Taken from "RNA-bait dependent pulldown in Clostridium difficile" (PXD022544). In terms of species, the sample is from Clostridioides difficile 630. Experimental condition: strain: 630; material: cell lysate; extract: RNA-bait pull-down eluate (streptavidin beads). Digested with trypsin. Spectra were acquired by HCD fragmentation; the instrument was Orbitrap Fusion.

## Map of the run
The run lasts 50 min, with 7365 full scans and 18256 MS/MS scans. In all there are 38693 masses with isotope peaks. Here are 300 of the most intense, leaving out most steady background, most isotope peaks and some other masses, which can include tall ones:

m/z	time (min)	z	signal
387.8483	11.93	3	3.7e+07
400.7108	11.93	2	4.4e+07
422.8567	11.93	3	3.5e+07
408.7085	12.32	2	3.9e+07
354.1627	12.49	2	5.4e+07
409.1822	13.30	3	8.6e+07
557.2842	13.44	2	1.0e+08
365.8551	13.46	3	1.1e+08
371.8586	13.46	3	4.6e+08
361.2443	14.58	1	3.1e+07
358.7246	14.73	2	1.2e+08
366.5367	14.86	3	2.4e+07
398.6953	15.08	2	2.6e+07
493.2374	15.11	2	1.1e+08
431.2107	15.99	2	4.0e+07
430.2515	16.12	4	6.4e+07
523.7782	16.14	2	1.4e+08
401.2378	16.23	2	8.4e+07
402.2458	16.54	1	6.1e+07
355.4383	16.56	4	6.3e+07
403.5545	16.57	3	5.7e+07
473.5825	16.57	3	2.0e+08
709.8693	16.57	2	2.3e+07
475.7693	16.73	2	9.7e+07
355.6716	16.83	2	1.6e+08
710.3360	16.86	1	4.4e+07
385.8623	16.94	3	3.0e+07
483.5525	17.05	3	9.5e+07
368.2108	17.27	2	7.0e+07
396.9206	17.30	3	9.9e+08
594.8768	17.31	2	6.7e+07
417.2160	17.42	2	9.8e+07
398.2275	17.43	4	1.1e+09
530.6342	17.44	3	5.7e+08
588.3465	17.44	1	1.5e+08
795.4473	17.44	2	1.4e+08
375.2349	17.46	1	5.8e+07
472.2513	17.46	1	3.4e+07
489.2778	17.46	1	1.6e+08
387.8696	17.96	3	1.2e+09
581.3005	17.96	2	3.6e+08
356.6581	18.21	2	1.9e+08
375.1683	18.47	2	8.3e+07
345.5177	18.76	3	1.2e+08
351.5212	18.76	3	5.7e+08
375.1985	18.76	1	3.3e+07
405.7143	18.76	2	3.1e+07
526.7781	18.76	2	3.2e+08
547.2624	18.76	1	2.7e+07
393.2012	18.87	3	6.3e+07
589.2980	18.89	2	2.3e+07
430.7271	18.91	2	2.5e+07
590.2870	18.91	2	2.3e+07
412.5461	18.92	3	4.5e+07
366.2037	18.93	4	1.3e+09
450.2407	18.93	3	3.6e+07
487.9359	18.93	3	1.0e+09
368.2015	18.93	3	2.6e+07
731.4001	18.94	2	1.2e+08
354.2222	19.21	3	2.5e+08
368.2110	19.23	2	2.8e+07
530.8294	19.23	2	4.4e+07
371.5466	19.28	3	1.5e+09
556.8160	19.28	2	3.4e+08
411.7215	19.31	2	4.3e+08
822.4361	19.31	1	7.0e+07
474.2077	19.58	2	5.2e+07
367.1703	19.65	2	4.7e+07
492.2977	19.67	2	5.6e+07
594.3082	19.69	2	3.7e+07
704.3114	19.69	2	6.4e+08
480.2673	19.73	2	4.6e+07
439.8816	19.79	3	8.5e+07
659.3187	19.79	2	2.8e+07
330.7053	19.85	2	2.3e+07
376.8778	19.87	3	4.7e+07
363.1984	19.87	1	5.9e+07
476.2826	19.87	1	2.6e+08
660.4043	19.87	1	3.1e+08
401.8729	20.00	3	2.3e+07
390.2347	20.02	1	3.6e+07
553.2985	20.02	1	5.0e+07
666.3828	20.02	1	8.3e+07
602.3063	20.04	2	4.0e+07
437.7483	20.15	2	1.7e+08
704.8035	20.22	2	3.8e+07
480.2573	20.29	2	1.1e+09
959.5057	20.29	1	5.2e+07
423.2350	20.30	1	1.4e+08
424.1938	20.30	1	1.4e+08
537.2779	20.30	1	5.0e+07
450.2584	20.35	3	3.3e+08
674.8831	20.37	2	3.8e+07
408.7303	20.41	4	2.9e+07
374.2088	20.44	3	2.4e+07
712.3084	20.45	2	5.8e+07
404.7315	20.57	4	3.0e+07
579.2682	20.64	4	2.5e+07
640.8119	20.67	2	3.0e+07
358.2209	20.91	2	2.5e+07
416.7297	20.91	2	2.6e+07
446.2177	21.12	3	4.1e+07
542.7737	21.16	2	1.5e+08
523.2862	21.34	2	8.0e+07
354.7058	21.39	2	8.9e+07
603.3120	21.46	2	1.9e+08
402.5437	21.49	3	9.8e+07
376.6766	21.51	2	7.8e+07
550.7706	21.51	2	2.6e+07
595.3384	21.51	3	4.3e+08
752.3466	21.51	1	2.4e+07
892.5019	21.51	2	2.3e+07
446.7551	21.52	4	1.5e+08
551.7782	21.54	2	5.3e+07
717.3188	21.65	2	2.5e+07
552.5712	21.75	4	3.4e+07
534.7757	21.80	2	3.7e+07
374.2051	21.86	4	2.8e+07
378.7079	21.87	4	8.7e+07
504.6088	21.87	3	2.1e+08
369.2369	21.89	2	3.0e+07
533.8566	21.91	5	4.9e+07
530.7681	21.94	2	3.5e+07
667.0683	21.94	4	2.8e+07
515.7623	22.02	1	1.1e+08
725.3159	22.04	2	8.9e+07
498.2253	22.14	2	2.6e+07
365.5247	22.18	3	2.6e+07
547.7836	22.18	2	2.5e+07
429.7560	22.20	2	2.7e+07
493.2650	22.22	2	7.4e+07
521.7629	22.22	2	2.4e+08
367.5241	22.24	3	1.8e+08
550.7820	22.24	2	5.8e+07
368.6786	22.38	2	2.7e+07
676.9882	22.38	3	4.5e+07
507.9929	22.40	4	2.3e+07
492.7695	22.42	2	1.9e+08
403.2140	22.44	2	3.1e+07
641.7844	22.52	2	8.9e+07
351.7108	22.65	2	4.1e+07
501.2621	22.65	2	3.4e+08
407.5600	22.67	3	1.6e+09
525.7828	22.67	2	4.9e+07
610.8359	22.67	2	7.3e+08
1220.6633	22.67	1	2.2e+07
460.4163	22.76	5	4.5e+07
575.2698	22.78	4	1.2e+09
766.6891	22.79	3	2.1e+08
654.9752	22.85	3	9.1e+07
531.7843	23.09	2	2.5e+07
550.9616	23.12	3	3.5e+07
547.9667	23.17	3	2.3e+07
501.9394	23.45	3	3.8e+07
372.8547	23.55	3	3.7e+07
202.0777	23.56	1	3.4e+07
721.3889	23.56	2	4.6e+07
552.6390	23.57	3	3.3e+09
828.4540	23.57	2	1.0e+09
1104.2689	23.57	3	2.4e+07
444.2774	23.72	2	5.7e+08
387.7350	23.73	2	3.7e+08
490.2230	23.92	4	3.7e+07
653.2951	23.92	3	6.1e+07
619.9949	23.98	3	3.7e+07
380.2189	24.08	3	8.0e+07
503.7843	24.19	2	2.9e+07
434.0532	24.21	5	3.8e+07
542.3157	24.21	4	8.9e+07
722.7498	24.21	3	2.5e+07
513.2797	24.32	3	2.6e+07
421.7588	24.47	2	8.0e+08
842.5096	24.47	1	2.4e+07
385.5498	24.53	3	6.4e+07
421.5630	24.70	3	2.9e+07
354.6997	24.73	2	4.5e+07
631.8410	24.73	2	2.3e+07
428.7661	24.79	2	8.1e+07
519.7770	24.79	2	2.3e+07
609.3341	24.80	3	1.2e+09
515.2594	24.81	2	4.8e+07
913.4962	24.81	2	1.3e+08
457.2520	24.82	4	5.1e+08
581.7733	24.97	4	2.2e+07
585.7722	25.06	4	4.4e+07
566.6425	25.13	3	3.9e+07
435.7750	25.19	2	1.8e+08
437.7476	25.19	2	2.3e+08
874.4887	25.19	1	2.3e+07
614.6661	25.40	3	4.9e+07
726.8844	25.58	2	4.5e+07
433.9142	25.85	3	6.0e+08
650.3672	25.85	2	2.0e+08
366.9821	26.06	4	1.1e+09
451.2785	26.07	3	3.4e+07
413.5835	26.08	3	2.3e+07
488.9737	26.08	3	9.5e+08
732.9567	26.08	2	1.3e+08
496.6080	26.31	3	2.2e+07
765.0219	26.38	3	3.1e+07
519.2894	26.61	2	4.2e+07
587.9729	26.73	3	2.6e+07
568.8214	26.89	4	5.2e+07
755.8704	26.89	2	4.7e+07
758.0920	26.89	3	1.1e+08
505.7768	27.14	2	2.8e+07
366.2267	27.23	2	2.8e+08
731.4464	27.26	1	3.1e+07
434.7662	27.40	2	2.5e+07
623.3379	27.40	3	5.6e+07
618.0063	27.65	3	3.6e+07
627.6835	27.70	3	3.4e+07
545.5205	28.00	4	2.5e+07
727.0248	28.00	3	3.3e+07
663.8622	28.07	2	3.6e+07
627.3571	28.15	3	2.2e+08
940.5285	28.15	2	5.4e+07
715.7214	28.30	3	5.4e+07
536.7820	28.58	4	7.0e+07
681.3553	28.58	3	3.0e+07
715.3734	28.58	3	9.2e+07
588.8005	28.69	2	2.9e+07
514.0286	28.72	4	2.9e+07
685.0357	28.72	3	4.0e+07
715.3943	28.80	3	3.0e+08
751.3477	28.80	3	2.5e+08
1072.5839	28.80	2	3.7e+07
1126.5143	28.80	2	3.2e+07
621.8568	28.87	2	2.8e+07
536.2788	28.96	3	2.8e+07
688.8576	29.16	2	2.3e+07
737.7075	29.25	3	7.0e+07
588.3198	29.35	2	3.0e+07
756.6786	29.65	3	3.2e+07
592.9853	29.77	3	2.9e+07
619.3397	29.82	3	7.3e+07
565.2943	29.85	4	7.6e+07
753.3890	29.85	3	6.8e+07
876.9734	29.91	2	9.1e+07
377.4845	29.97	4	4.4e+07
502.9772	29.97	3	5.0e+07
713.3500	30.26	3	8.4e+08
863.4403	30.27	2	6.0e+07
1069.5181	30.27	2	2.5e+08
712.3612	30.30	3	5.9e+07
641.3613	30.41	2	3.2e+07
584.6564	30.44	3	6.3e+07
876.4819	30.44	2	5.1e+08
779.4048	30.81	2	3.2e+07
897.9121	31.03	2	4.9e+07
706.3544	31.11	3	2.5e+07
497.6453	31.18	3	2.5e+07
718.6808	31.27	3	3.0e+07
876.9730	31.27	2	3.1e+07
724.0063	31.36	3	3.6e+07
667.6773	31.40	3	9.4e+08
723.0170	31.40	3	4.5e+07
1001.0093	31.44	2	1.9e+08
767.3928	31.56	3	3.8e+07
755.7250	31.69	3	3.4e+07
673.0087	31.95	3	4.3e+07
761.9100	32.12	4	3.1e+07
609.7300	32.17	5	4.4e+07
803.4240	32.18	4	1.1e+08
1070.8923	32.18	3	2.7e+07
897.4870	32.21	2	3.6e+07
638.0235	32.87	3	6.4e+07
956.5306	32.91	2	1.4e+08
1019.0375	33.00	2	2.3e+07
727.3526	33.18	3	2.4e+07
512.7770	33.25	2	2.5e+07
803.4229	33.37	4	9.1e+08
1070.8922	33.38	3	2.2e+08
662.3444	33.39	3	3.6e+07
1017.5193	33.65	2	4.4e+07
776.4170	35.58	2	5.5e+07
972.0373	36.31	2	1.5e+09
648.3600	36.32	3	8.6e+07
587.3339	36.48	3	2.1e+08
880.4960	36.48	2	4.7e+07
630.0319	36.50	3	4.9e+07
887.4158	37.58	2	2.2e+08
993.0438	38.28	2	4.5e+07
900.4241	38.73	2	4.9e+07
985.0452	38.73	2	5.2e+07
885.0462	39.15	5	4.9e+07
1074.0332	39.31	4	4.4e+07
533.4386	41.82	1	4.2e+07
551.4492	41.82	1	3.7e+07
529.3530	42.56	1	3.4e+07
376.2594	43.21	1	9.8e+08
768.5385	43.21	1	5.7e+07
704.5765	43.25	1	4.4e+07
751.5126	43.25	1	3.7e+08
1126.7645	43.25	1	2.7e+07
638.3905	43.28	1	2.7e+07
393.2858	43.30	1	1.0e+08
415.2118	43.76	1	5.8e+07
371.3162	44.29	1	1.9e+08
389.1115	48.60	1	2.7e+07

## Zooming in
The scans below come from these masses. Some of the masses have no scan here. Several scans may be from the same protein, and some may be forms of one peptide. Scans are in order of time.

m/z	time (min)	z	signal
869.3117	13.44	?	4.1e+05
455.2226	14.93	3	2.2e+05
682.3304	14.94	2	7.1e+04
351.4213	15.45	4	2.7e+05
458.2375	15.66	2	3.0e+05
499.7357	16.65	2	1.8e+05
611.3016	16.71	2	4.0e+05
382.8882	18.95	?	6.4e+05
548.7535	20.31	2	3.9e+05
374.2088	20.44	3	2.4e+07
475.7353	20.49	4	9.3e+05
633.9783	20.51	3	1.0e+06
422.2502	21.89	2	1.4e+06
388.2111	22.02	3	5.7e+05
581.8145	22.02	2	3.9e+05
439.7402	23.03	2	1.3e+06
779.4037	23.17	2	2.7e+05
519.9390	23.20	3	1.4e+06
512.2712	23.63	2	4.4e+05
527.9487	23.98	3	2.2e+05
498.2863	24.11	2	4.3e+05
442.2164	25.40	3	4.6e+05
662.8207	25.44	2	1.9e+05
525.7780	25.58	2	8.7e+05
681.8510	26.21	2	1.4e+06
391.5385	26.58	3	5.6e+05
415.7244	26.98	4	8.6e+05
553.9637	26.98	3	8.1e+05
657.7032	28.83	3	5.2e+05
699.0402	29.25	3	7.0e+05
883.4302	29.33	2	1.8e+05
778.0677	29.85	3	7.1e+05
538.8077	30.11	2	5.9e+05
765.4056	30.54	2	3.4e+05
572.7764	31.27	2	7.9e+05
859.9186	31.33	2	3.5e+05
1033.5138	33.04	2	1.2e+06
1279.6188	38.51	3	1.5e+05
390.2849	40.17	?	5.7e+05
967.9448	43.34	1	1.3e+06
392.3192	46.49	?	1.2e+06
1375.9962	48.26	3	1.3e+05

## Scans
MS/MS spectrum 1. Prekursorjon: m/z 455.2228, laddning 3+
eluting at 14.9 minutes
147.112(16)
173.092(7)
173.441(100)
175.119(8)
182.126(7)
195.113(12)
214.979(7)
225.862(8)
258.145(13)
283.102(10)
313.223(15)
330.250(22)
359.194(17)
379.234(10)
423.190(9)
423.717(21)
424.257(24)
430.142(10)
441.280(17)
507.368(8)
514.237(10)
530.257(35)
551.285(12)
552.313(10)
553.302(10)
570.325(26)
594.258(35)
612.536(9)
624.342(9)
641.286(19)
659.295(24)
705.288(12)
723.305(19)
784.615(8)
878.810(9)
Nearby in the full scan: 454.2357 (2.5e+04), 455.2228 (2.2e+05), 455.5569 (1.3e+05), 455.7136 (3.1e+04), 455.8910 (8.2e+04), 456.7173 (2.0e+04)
Labelled peaks:
147.112,y1
182.126,b2-H2O
258.145,y2-H2O
313.223,b3
359.194,y3-CH4SO
423.190,y3
424.257,b4-NH3
441.280,b4
530.257,y5-CH4SO
552.313,b5-H2O
553.302,b5-NH3
570.325,b5
594.258,y5
659.295,y6-CH4SO
705.288,y6-H2O
723.305,y6
Interpretation: KALQEAEGNM[Oxidation]EK [0.99]
Protein: Elongation factor Ts (tsf, Q185S9)

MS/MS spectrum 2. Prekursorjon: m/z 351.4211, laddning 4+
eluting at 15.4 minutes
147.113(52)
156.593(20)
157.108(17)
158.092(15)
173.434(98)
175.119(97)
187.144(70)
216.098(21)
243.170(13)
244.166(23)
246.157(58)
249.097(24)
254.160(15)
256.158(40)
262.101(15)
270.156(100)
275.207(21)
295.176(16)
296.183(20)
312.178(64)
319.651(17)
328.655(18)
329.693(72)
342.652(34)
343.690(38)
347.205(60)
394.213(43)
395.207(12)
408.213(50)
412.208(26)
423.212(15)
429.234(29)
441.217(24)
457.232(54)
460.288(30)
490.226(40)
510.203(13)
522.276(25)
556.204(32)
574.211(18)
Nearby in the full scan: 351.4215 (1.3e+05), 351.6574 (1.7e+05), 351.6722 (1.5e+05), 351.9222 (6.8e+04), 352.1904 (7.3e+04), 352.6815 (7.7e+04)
Labelled peaks:
156.593,y2 2+
157.108,b2 2+
158.092,y1-NH3
175.119,y1
270.156,b4 2+
296.183,b2-NH3
312.178,y2
343.690,b5 2+
408.213,b6 2+
423.212,y3-H2O
441.217,y3
522.276,b4-NH3
Interpretation: RRPEFEM[Oxidation]EHR [0.99]
Protein: Fructose-1,6-bisphosphatase class 3 (fbp, Q18B55)

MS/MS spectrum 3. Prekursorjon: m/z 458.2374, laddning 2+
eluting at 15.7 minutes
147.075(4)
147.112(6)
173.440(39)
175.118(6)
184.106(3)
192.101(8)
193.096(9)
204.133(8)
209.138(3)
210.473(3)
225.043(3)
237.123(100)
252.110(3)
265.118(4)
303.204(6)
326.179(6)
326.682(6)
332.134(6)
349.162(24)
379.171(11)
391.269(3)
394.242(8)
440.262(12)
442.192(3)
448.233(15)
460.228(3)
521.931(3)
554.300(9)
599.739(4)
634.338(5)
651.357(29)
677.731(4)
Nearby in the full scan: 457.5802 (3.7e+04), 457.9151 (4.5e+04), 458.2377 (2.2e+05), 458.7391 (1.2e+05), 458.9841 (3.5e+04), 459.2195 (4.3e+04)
Labelled peaks:
147.112,y1
204.133,y2
237.123,a2
252.110,int. NH
265.118,b2
303.204,y3
326.179,y6 2+
349.162,int. PNH
440.262,y4
554.300,y5
634.338,y6-NH3
651.357,y6
Interpretation: TYPNHVGK [0.99]
Protein: Iron-dependent hydrogenase (CD630_08930, Q18A87)

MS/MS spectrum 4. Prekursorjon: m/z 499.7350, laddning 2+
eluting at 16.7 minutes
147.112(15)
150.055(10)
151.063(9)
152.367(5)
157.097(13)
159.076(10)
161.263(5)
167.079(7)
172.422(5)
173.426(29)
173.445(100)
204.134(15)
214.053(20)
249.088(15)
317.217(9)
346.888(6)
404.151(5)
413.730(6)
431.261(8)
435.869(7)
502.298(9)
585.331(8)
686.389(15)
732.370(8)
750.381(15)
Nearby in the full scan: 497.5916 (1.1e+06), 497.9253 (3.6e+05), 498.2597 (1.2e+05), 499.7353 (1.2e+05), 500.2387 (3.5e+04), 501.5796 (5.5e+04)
Labelled peaks:
147.112,y1
204.134,y2
249.088,b2
317.217,y3
431.261,y4
502.298,y5
585.331,y6-CH4SO
732.370,y7-H2O
750.381,y7
Interpretation: TM[Oxidation]TM[Oxidation]ANLGK [0.99]
Protein: Iron-dependent hydrogenase (CD630_08930, Q18A87)

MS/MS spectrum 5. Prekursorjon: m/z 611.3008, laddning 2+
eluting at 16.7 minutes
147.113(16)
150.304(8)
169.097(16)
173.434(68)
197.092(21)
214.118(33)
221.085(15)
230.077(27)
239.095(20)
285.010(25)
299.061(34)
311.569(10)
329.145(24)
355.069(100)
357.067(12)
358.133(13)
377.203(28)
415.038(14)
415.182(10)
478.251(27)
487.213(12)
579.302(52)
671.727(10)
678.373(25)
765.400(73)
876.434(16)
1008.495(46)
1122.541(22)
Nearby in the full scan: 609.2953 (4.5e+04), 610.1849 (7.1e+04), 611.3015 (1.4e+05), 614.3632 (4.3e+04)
Labelled peaks:
147.113,y1
197.092,b2-NH3
214.118,b2
230.077,int. ND
329.145,b3
377.203,y3
478.251,y4
579.302,y5
678.373,y6
765.400,y7
876.434,y8-NH3
1008.495,y9
1122.541,y10
Interpretation: VNDQSVTTTEK [0.99]
Protein: Fructose-1,6-bisphosphatase class 3 (fbp, Q18B55)

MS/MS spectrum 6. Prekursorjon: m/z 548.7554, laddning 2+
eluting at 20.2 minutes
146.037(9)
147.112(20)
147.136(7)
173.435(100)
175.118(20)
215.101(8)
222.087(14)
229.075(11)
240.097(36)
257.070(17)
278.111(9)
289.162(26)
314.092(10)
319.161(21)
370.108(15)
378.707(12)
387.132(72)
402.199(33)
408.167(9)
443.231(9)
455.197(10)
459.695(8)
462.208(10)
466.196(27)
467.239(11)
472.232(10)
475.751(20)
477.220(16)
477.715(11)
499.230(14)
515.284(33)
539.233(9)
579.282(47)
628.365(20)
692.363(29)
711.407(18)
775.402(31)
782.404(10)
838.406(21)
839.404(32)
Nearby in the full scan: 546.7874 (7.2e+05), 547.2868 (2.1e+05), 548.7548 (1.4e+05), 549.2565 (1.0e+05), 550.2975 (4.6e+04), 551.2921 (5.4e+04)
Labelled peaks:
147.112,y1
240.097,b2-H2O
319.161,y3
387.132,b3-H2O
402.199,y4-CH4SO
466.196,y4
515.284,y5-CH4SO
579.282,y5
628.365,y6-CH4SO
692.363,y6
775.402,y7-CH4SO
839.404,y7
Interpretation: EQM[Oxidation]ILM[Oxidation]GDK [0.99]
Protein: Biotin carboxylase (accC, Q187P8)

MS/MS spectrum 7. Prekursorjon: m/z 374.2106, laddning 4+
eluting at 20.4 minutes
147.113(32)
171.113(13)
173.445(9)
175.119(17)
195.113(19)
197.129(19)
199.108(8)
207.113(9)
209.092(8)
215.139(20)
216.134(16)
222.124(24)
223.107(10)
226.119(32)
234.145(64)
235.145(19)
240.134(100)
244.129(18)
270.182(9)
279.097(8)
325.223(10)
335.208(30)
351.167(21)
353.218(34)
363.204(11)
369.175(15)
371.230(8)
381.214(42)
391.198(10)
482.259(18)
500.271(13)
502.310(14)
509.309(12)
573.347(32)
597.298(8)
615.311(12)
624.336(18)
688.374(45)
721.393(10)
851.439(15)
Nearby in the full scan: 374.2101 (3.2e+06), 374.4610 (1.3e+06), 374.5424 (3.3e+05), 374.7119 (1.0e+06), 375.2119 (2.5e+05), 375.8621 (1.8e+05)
Labelled peaks:
147.113,y1
197.129,b2-H2O
215.139,b2
363.204,int. FSK
371.230,b7 2+
482.259,b5-H2O
500.271,b5
509.309,y4
624.336,y5
688.374,y12-NH3 2+
Interpretation: TIVDAIKEDFSKK [0.85]
Protein: DNA topoisomerase (topA_2, A0AB74QG03)

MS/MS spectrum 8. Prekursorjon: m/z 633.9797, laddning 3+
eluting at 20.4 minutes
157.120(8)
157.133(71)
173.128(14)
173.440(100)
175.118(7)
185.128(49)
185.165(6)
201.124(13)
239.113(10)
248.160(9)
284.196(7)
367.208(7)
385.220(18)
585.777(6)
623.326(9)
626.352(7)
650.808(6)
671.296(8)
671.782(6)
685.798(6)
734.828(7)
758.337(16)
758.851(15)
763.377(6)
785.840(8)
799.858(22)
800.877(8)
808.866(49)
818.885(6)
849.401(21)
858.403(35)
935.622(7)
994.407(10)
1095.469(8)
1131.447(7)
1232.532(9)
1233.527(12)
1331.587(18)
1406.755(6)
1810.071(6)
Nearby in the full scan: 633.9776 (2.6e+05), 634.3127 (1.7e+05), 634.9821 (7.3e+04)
Labelled peaks:
157.133,a2
173.128,int. VT-CO
185.128,b2
201.124,int. VT
239.113,int. TH
248.160,y2
284.196,b3
367.208,y3-H2O
385.220,y3
623.326,y5
758.337,y12 2+
799.858,y13-H2O 2+
808.866,y13 2+
858.403,y14 2+
Interpretation: ALVTSEEFREDTHHTK [0.90]
Protein: Biotin carboxylase (accC, Q187P8)

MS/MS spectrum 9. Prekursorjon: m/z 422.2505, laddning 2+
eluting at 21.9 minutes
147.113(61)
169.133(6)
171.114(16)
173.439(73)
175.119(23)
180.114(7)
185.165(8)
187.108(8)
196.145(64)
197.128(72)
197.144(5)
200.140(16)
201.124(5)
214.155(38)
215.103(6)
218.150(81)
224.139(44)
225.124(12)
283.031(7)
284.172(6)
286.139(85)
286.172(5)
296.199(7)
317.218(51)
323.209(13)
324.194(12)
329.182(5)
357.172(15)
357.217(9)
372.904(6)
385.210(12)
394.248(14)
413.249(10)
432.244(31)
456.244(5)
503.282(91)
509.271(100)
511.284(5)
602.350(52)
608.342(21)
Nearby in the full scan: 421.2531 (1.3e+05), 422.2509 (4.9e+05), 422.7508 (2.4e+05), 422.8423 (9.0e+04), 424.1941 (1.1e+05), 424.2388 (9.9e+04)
Labelled peaks:
147.113,y1
171.114,int. VA
187.108,int. DV-CO
200.140,y2-H2O
201.124,y2-NH3
214.155,a2
215.103,int. DV
218.150,y2
224.139,b2-H2O
225.124,b2-NH3
286.139,int. VAD
317.218,y3
323.209,b3-H2O
324.194,b3-NH3
385.210,int. VADV
394.248,b4-H2O
413.249,precursor-H2O 2+
432.244,y4
503.282,y5
509.271,b5-H2O
602.350,y6
608.342,b6-H2O
Interpretation: QLVADVAK [0.99]
Protein: Elongation factor Ts (tsf, Q185S9)

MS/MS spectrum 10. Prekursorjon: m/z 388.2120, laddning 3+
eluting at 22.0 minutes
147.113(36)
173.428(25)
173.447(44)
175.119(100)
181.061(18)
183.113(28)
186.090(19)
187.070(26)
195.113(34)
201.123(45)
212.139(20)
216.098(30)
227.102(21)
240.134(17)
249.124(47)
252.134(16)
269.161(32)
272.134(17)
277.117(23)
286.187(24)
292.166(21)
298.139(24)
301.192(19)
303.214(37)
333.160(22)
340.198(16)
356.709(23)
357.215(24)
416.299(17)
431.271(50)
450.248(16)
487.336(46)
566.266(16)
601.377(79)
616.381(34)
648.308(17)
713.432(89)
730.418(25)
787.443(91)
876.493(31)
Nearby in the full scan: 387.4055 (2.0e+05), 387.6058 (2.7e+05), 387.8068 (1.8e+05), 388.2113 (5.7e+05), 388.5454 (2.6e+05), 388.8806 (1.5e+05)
Labelled peaks:
175.119,y1
249.124,a2
277.117,b2
286.187,y2-NH3
301.192,y5 2+
303.214,y2
356.709,y6-H2O 2+
431.271,y3
601.377,y5
730.418,y6
787.443,y7
Interpretation: FEVGEGIQKR [0.99]
Protein: Elongation factor Ts (tsf, Q185S9)

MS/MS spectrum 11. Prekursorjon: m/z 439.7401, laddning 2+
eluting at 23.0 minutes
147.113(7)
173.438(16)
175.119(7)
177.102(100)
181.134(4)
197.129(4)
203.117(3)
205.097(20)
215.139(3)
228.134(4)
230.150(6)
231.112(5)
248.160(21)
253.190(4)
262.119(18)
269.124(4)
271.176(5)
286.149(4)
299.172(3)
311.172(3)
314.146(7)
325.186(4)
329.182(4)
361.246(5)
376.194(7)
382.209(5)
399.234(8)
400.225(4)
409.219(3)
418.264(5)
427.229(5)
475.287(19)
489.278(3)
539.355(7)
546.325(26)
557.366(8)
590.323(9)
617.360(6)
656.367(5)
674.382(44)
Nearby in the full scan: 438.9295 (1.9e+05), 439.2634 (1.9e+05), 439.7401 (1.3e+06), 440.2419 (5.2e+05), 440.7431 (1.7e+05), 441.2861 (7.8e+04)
Labelled peaks:
147.113,y1
177.102,a2
197.129,int. LT-H2O
205.097,b2
215.139,int. LT
228.134,int. GGL
230.150,y2-H2O
248.160,y2
262.119,b3
299.172,int. AGGL
329.182,y8-NH3 2+
361.246,y3
418.264,y4
475.287,y5
546.325,y6
617.360,y7
656.367,y8-H2O
674.382,y8
Interpretation: GFGAAGGLTK [0.99]
Protein: Iron-dependent hydrogenase (CD630_08930, Q18A87)

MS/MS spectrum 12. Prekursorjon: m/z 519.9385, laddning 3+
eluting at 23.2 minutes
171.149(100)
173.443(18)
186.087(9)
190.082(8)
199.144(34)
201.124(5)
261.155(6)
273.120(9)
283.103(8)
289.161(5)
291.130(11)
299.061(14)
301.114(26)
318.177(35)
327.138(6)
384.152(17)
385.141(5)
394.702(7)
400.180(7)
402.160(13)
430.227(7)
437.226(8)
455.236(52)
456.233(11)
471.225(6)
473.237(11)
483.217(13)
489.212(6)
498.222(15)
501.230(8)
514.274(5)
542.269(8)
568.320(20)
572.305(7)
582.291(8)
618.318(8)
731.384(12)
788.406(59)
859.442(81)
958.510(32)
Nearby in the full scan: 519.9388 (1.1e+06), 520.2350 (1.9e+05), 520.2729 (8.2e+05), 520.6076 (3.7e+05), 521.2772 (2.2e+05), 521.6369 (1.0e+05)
Labelled peaks:
171.149,a2
186.087,int. GQ
199.144,b2
201.124,int. VT
261.155,y3
301.114,int. N[Deamidated]GQ
318.177,y4
394.702,y8 2+
400.180,int. N[Deamidated]GQV
402.160,int. TN[Deamidated]GQ
430.227,y9 2+
455.236,y5
568.320,y6
572.305,y12 2+
582.291,b6-H2O
731.384,y7
788.406,y8
859.442,y9
958.510,y10
Interpretation: VVTN[Deamidated]GQVAGYIHGGGK [0.95]
Protein: Elongation factor Ts (tsf, Q185S9)

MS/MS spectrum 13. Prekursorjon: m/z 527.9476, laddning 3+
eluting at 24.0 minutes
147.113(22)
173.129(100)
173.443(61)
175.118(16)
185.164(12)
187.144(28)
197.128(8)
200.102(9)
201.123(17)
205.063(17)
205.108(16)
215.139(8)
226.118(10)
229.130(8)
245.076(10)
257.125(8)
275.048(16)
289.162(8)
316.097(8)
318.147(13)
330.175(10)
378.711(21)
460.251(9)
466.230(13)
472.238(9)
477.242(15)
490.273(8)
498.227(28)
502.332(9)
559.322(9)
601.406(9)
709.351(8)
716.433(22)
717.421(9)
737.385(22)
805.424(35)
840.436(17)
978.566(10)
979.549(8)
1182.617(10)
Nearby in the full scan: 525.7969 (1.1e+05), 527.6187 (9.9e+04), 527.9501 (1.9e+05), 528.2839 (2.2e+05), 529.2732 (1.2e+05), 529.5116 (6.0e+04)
Labelled peaks:
147.113,y1
173.129,a2
201.123,b2
257.125,int. AQG
502.332,y4
601.406,y5
709.351,b13-H2O 2+
716.433,y6
978.566,y8
1182.617,y10
Interpretation: SIAQGM[Oxidation]YVDVNKIK [0.95]
Protein: Diguanylate kinase signaling protein (CD630_14210, Q18BU3)

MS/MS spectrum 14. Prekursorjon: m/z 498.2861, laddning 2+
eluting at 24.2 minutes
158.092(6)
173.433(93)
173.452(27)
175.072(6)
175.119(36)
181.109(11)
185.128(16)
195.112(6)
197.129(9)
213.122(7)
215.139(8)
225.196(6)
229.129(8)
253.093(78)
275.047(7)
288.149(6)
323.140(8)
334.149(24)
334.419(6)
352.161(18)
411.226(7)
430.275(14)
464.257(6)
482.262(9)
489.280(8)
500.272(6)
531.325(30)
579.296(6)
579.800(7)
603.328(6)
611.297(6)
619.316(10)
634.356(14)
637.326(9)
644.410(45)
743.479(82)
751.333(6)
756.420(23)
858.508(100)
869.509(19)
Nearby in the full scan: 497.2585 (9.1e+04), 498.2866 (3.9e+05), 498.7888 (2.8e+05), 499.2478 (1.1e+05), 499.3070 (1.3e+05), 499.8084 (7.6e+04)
Labelled peaks:
158.092,y1-NH3
175.119,y1
185.128,int. AI
197.129,int. LT-H2O
215.139,int. LT
229.129,y2-NH3
253.093,b2
334.149,b3-H2O
352.161,b3
411.226,b8 2+
430.275,y4
489.280,precursor-H2O 2+
531.325,y5
619.316,b6-H2O
637.326,b6
644.410,y6
743.479,y7
858.508,y8
Interpretation: HDVLTAIAR [0.99]
Protein: Iron-dependent hydrogenase (CD630_08930, Q18A87)

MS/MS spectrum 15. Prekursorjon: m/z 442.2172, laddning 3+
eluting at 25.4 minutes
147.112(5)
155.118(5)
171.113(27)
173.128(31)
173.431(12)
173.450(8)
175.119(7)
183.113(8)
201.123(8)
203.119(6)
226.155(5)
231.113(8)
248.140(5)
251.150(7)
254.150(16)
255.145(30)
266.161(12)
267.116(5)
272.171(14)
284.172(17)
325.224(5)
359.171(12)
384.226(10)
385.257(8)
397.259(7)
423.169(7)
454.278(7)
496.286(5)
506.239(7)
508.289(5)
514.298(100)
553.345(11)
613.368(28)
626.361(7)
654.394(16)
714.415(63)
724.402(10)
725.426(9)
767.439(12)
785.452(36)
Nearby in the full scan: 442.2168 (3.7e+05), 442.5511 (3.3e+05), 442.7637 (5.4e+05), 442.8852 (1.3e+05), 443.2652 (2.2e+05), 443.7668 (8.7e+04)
Labelled peaks:
147.112,y1
231.113,b2-CH4SO
266.161,y2-H2O
267.116,a2
284.172,y2
359.171,b3-CH4SO
397.259,y3
423.169,b3
506.239,b4-CH4SO
508.289,y4-NH3
626.361,y5
Interpretation: M[Oxidation]FQFETQIHK [0.85]
Protein: Iron-dependent hydrogenase (CD630_08930, Q18A87)

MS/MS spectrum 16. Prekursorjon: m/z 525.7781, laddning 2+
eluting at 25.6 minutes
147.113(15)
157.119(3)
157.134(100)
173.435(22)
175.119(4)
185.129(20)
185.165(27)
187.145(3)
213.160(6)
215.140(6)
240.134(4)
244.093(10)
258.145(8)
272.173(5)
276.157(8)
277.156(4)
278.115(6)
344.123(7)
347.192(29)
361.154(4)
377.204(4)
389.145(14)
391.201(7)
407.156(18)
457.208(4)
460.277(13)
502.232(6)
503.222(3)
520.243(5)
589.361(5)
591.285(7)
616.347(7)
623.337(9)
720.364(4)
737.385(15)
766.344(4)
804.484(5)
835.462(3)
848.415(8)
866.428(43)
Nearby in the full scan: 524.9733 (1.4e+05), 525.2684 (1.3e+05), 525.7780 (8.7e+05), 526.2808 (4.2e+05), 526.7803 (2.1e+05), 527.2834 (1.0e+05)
Labelled peaks:
147.113,y1
157.134,a2
185.129,b2
244.093,int. EN
258.145,y2-H2O
276.157,y2
277.156,int. YL
278.115,int. NY
347.192,y3
389.145,int. ENY-H2O
391.201,int. NYL
407.156,int. ENY
460.277,y4
520.243,int. IENY
591.285,b5
623.337,y5
720.364,y6-NH3
737.385,y6
848.415,y7-H2O
866.428,y7
Interpretation: AIENYLAEK [0.99]
Protein: Iron-dependent hydrogenase (CD630_08930, Q18A87)

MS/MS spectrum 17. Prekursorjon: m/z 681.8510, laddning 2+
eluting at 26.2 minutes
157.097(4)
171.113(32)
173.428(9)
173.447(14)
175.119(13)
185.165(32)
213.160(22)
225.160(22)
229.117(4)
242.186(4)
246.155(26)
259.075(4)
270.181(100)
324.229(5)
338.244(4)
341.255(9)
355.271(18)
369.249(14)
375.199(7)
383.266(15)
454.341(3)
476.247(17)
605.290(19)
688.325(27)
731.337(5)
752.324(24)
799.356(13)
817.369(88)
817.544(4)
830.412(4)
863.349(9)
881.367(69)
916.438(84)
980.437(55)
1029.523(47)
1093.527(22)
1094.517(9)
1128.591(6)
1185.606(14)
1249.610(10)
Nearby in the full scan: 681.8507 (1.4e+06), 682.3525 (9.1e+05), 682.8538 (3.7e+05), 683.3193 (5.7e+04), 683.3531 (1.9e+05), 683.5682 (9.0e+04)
Labelled peaks:
157.097,int. GV
171.113,b2
175.119,y1
185.165,int. VL-CO
213.160,int. VL
229.117,int. VE
242.186,a3
246.155,y2
270.181,b3
355.271,a4
369.249,int. GVLV
375.199,y3
383.266,b4
476.247,y4
605.290,y5
688.325,y6-CH4SO
752.324,y6
817.369,y7-CH4SO
863.349,y7-H2O
881.367,y7
916.438,y8-CH4SO
980.437,y8
1029.523,y9-CH4SO
1093.527,y9
1128.591,y10-CH4SO
1185.606,y11-CH4SO
1249.610,y11
Interpretation: IGVLVEM[Oxidation]ETEAR [0.99]
Protein: Elongation factor Ts (tsf, Q185S9)

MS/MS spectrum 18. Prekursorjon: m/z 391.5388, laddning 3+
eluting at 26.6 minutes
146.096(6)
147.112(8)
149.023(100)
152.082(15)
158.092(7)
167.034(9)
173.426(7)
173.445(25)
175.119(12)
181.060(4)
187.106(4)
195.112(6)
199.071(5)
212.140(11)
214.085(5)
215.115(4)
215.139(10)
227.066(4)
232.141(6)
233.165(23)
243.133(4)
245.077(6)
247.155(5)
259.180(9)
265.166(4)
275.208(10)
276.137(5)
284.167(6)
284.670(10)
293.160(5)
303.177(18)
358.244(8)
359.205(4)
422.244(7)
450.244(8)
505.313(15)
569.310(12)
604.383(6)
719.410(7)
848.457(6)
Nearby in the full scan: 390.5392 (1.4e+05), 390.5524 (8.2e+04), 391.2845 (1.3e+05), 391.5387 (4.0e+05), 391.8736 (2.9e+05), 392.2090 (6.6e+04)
Labelled peaks:
147.112,y1
233.165,a2
275.208,y2
358.244,y3-CH4SO
422.244,y3
505.313,y4-CH4SO
569.310,y4
604.383,y5-CH4SO
719.410,y6-CH4SO
848.457,y7-CH4SO
Interpretation: FIEDVFM[Oxidation]KK [0.70]
Protein: Biotin carboxylase (accC, Q187P8), if the peptide is right

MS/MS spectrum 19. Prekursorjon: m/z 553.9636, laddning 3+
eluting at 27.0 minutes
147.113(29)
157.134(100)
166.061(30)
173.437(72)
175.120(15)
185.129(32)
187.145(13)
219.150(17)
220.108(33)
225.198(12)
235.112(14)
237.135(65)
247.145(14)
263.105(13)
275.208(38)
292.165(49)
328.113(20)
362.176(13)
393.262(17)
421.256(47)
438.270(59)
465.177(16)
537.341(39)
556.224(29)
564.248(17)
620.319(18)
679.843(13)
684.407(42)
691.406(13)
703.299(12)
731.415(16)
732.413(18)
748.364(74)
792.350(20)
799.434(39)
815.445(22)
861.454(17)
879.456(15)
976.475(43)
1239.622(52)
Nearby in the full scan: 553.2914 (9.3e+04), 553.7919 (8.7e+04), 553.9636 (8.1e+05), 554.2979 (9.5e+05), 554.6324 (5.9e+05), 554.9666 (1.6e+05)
Labelled peaks:
147.113,y1
157.134,a2
185.129,b2
219.150,int. FV-CO
237.135,int. VH
247.145,int. FV
263.105,int. DF
275.208,y2
292.165,int. YK
328.113,int. PDD
393.262,a4
421.256,b4
438.270,y3
465.177,int. HPDD
537.341,y4
556.224,int. PDDLD
620.319,y10 2+
679.843,y11-H2O 2+
684.407,y5
703.299,int. PDDLDF
748.364,b7
799.434,y6
861.454,b8
976.475,b9
1239.622,y10
Interpretation: AIVHPDDLDFVYKK [0.99]
Protein: Diguanylate kinase signaling protein (CD630_14210, Q18BU3)

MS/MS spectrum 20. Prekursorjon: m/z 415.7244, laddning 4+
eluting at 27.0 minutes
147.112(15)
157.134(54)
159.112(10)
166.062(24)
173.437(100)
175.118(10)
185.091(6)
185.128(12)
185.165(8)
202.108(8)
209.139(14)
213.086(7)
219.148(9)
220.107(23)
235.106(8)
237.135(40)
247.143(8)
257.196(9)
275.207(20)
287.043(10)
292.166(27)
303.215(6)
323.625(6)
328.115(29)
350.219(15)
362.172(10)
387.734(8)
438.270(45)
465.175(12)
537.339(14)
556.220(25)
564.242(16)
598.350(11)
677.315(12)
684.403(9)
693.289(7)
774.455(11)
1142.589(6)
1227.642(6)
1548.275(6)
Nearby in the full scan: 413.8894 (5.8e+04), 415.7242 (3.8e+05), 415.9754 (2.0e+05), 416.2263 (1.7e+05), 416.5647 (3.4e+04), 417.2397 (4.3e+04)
The same neutral mass as scan 19, in a different charge state and at about the same time. Recurring here: that scan's b2, y1, y2, y3, y4 and y5.
Labelled peaks:
147.112,y1
157.134,a2
185.128,b2
257.196,y2-H2O
275.207,y2
328.115,int. PDD
350.219,int. IVH
362.172,int. DFV
438.270,y3
465.175,int. HPDD
537.339,y4
556.220,int. PDDLD
684.403,y5
Interpretation: AIVHPDDLDFVYKK [0.99]
Protein: Diguanylate kinase signaling protein (CD630_14210, Q18BU3)

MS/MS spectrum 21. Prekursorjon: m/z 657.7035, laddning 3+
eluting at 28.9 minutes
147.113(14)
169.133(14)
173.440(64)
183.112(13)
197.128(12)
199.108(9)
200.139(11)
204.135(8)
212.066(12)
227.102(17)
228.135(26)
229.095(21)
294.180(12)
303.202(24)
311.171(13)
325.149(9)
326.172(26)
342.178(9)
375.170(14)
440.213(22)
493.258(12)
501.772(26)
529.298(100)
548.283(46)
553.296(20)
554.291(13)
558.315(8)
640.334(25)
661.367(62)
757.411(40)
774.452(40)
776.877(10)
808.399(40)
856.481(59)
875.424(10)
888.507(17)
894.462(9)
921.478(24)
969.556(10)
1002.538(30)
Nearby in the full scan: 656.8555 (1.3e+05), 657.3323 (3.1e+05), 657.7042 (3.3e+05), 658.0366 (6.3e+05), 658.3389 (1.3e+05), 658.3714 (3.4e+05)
Labelled peaks: no assignments
Interpretation: no confident match

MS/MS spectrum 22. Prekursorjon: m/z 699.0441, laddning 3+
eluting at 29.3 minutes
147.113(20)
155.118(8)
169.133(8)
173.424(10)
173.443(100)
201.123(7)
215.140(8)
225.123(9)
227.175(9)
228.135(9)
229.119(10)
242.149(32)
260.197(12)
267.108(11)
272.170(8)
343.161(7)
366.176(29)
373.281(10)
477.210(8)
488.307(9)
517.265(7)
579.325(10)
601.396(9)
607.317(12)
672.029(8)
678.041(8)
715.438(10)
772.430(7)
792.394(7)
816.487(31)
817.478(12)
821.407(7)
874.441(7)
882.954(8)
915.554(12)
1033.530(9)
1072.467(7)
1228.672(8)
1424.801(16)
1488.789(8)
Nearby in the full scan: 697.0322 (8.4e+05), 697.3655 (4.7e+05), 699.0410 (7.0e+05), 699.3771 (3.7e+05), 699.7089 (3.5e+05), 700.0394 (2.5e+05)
Labelled peaks:
147.113,y1
225.123,b2-NH3
242.149,b2
260.197,y2
343.161,int. NLD
366.176,int. VEH
373.281,y3
488.307,y4
517.265,b9 2+
579.325,a5
601.396,y5
607.317,b5
715.438,y6
816.487,y7
915.554,y8
1033.530,b9
1228.672,y11-CH4SO
1424.801,y13-CH4SO
1488.789,y13
Interpretation: IQVEHPVTEM[Oxidation]VTNLDLIK [0.99]
Protein: Biotin carboxylase (accC, Q187P8)

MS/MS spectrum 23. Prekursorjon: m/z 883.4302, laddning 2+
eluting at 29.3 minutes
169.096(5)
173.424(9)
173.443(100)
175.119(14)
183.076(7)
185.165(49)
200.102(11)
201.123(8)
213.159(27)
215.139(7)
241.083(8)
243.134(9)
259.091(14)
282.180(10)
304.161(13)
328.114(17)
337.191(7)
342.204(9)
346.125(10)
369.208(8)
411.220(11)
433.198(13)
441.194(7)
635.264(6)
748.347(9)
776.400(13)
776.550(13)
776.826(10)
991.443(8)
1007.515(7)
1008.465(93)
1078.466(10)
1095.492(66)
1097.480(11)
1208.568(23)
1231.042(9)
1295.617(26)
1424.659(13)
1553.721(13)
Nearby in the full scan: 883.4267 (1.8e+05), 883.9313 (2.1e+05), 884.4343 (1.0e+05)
Labelled peaks:
175.119,y1
185.165,a2
201.123,int. SL
213.159,b2
215.139,int. IE-CO
241.083,int. EE-H2O
243.134,int. IE
259.091,int. EE
304.161,y2
328.114,int. EES-H2O
342.204,b3
346.125,int. EES
433.198,y3
635.264,y5
748.347,y6
991.443,y8-NH3
1008.465,y8
1078.466,y9-NH3
1095.492,y9
1208.568,y10
1295.617,y11
1424.659,y12
1553.721,y13
Interpretation: VIEESLSPYLSDEER [0.99]
Protein: Biotin carboxylase (accC, Q187P8)

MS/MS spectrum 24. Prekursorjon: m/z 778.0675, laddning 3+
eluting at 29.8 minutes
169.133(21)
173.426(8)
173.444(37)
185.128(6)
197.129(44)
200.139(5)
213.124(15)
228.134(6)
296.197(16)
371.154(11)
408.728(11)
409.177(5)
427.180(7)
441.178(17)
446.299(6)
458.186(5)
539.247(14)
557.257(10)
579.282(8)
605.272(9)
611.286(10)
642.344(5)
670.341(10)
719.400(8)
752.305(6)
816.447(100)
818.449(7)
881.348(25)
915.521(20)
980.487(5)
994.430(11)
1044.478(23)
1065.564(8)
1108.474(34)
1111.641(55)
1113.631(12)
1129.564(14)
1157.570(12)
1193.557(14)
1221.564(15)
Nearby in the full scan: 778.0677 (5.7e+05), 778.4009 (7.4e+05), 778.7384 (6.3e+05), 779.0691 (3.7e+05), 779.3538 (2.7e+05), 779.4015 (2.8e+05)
Labelled peaks:
169.133,int. PV-CO
197.129,int. PV
200.139,int. LN-CO
228.134,int. LN
296.197,int. PVV
371.154,int. PGSE
408.728,y8 2+
441.178,b7 2+
446.299,y4
458.186,int. PGSES
557.257,int. PGSESV
605.272,b5
611.286,b10 2+
719.400,y7
752.305,b6
816.447,y8
881.348,b7
915.521,y9
994.430,b8
1044.478,b9-CH4SO
1108.474,b9
1111.641,y11
1157.570,b10-CH4SO
1221.564,b10
Interpretation: ARETM[Oxidation]M[Oxidation]ELNIPVVPGSESVLK [0.99]
Protein: Biotin carboxylase (accC, Q187P8)

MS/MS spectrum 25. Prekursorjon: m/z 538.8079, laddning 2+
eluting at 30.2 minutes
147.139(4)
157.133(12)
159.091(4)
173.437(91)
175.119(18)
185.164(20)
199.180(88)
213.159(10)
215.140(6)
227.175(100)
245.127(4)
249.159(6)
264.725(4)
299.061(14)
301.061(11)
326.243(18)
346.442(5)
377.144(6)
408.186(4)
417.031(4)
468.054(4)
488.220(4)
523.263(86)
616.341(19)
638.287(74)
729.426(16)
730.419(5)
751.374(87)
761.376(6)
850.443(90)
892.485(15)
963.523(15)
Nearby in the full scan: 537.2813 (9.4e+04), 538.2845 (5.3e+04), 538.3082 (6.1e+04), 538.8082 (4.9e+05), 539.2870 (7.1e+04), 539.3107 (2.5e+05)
Labelled peaks:
175.119,y1
185.164,int. LV-CO
199.180,a2
213.159,int. LV
227.175,b2
245.127,y2-NH3
326.243,b3
377.144,int. DGGF
523.263,y5
638.287,y6
751.374,y7
850.443,y8
963.523,y9
Interpretation: ILVIDGGFSR [0.99]
Protein: Fructose-1,6-bisphosphatase class 3 (fbp, Q18B55)

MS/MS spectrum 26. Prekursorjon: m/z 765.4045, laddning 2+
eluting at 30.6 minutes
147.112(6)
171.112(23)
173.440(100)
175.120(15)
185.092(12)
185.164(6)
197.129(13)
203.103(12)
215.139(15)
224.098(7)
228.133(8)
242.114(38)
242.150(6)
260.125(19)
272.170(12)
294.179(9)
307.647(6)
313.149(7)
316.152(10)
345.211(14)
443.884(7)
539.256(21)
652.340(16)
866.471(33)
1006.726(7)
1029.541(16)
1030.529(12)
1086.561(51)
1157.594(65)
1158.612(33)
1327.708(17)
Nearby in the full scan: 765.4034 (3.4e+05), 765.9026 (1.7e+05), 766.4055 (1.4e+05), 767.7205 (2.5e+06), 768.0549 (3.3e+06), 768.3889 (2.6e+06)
Labelled peaks:
171.112,int. GI
175.120,y1
185.092,b2-H2O
197.129,int. TL-H2O
203.103,b2
215.139,int. TL
242.114,b3-H2O
242.150,int. GIA
260.125,b3
539.256,y4
652.340,y5
866.471,y7
1029.541,y8
1086.561,y9
1157.594,y10
1327.708,y12
Interpretation: TTGIAGYTLIYNSR [0.99]
Protein: Fructose-1,6-bisphosphatase class 3 (fbp, Q18B55)

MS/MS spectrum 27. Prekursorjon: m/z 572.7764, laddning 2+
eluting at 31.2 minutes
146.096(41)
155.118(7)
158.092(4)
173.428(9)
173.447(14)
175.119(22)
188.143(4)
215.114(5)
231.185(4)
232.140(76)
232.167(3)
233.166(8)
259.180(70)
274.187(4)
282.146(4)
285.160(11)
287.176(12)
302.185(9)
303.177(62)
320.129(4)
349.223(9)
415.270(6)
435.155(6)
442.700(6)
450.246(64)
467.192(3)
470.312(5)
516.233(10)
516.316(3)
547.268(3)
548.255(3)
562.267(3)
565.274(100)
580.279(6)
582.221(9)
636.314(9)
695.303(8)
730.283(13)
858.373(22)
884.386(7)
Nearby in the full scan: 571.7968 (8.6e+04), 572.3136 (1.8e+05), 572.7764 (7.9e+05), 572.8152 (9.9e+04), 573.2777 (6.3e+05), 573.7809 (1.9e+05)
Labelled peaks:
158.092,y1-NH3
175.119,y1
450.246,y3
467.192,int. HN[Deamidated]VD
516.233,y8 2+
547.268,y4-H2O
548.255,y4-NH3
562.267,b5-H2O
565.274,y4
580.279,b5
695.303,b6
Interpretation: IHN[Deamidated]VDDM[Oxidation]KR [0.80]
Protein: Hydroxymethylpyrimidine/phosphomethylpyrimidine kinase (thiD, Q186F5), if the peptide is right

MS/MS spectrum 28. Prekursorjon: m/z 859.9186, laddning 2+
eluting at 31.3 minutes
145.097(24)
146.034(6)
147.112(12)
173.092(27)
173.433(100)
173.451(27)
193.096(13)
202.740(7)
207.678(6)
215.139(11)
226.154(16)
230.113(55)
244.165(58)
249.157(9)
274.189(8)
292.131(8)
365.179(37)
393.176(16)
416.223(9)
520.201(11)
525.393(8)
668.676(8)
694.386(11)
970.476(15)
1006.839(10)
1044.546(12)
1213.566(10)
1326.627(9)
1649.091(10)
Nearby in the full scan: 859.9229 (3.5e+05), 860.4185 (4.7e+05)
Labelled peaks:
145.097,a2
147.112,y1
173.092,b2
226.154,y2-H2O
230.113,b3
244.165,y2
292.131,int. AGY
365.179,a4
393.176,b4
520.201,int. NEFE
694.386,y6
970.476,y8
1213.566,y10
Interpretation: TAGYINEFESYSIPK [0.99]
Protein: Diguanylate kinase signaling protein (CD630_14210, Q18BU3)

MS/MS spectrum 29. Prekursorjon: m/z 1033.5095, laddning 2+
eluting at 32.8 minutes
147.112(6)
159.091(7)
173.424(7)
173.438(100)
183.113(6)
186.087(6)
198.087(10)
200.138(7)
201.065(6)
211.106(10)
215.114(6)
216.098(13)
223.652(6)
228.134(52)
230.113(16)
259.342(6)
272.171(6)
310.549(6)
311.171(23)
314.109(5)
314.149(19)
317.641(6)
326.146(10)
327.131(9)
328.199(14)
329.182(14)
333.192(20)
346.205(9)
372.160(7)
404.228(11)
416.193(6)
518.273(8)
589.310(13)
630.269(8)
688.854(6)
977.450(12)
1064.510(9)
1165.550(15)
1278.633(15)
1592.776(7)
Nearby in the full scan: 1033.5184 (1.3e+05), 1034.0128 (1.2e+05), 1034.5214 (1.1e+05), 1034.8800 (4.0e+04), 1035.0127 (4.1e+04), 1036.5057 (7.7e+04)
Labelled peaks: no assignments
Interpretation: none found

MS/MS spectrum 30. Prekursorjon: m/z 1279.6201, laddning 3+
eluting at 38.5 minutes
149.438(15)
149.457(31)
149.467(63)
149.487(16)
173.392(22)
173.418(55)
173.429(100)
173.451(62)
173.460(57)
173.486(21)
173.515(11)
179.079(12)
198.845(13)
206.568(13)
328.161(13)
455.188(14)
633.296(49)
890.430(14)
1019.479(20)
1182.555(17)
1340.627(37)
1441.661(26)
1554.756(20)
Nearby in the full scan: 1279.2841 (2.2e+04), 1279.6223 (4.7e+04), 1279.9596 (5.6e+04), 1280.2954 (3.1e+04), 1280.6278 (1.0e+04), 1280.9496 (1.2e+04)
Labelled peaks: no assignments
Interpretation: none found

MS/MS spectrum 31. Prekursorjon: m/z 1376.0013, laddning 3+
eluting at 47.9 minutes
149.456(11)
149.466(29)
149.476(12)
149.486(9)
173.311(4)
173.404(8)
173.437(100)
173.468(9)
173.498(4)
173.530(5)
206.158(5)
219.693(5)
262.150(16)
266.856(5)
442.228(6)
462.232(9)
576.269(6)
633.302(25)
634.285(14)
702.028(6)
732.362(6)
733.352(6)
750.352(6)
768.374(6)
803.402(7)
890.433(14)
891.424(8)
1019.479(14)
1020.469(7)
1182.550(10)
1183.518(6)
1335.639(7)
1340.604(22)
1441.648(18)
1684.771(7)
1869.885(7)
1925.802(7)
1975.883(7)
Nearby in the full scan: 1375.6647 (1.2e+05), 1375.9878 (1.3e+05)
Labelled peaks: no assignments
Interpretation: none found

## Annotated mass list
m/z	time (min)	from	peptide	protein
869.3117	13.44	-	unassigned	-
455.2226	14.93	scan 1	KALQEAEGNM[Oxidation]EK	tsf
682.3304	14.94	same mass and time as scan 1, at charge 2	KALQEAEGNM[Oxidation]EK	tsf
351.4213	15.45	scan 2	RRPEFEM[Oxidation]EHR	fbp
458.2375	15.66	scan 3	TYPNHVGK	Iron-dependent hydrogenase (Q18A87)
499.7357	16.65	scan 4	TM[Oxidation]TM[Oxidation]ANLGK	Iron-dependent hydrogenase (Q18A87)
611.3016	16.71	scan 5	VNDQSVTTTEK	fbp
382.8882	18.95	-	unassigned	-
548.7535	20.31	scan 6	EQM[Oxidation]ILM[Oxidation]GDK	accC
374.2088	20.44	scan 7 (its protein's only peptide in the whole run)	TIVDAIKEDFSKK	DNA topoisomerase (A0AB74QG03) (rests on one peptide)
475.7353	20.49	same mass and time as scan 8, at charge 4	ALVTSEEFREDTHHTK	accC
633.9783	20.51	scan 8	ALVTSEEFREDTHHTK	accC
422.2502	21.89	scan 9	QLVADVAK	tsf
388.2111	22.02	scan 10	FEVGEGIQKR	tsf
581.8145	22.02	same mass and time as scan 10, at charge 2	FEVGEGIQKR	tsf
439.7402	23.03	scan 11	GFGAAGGLTK	Iron-dependent hydrogenase (Q18A87)
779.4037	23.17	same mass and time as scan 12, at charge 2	VVTN[Deamidated]GQVAGYIHGGGK	tsf
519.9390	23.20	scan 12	VVTN[Deamidated]GQVAGYIHGGGK	tsf
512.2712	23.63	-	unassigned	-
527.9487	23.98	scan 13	SIAQGM[Oxidation]YVDVNKIK	Diguanylate kinase signaling protein (Q18BU3)
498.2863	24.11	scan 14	HDVLTAIAR	Iron-dependent hydrogenase (Q18A87)
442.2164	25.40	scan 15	M[Oxidation]FQFETQIHK	Iron-dependent hydrogenase (Q18A87)
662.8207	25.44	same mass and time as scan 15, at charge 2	M[Oxidation]FQFETQIHK	Iron-dependent hydrogenase (Q18A87)
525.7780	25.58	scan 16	AIENYLAEK	Iron-dependent hydrogenase (Q18A87)
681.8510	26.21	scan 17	IGVLVEM[Oxidation]ETEAR	tsf
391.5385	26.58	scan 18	FIEDVFM[Oxidation]KK (uncertain)	accC, if the peptide is right
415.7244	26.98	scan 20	AIVHPDDLDFVYKK	Diguanylate kinase signaling protein (Q18BU3)
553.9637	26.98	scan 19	AIVHPDDLDFVYKK	Diguanylate kinase signaling protein (Q18BU3)
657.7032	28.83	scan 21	unassigned	-
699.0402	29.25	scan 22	IQVEHPVTEM[Oxidation]VTNLDLIK	accC
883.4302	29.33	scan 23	VIEESLSPYLSDEER	accC
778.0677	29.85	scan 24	ARETM[Oxidation]M[Oxidation]ELNIPVVPGSESVLK	accC
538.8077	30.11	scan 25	ILVIDGGFSR	fbp
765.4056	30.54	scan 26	TTGIAGYTLIYNSR	fbp
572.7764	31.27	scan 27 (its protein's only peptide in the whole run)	IHN[Deamidated]VDDM[Oxidation]KR (uncertain)	thiD, if the peptide is right (rests on one peptide)
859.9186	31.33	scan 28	TAGYINEFESYSIPK	Diguanylate kinase signaling protein (Q18BU3)
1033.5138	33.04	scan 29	unassigned	-
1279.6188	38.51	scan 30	unassigned	-
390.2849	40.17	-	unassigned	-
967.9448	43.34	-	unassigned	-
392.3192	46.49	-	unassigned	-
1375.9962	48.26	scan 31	unassigned	-

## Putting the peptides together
- Scans 1, 9, 10, 12 and 17: 5 peptides of Elongation factor Ts (tsf, Q185S9). These scans cover residues 25-36, 147-174, 260-267 and 281-290 of its 303 residues.
- Scans 2, 5, 25 and 26: 4 peptides of Fructose-1,6-bisphosphatase class 3 (fbp, Q18B55). These scans cover residues 298-308, 332-341, 564-573 and 578-591 of its 661 residues.
- Scans 3, 4, 11, 14, 15 and 16: 6 peptides of Iron-dependent hydrogenase (CD630_08930, Q18A87). These scans cover residues 1-10, 13-21, 300-307, 390-408 and 428-436 of its 496 residues.
- Scans 6, 8, 22, 23 and 24: 5 peptides of Biotin carboxylase (accC, Q187P8). These scans cover residues 108-116, 119-139, 238-252, 293-310 and 424-439 of its 453 residues. Scan 18 may belong here too.
- Scans 13, 19, 20 and 28: 3 peptides of Diguanylate kinase signaling protein (CD630_14210, Q18BU3). These scans cover residues 596-610, 672-685 and 726-739 of its 744 residues.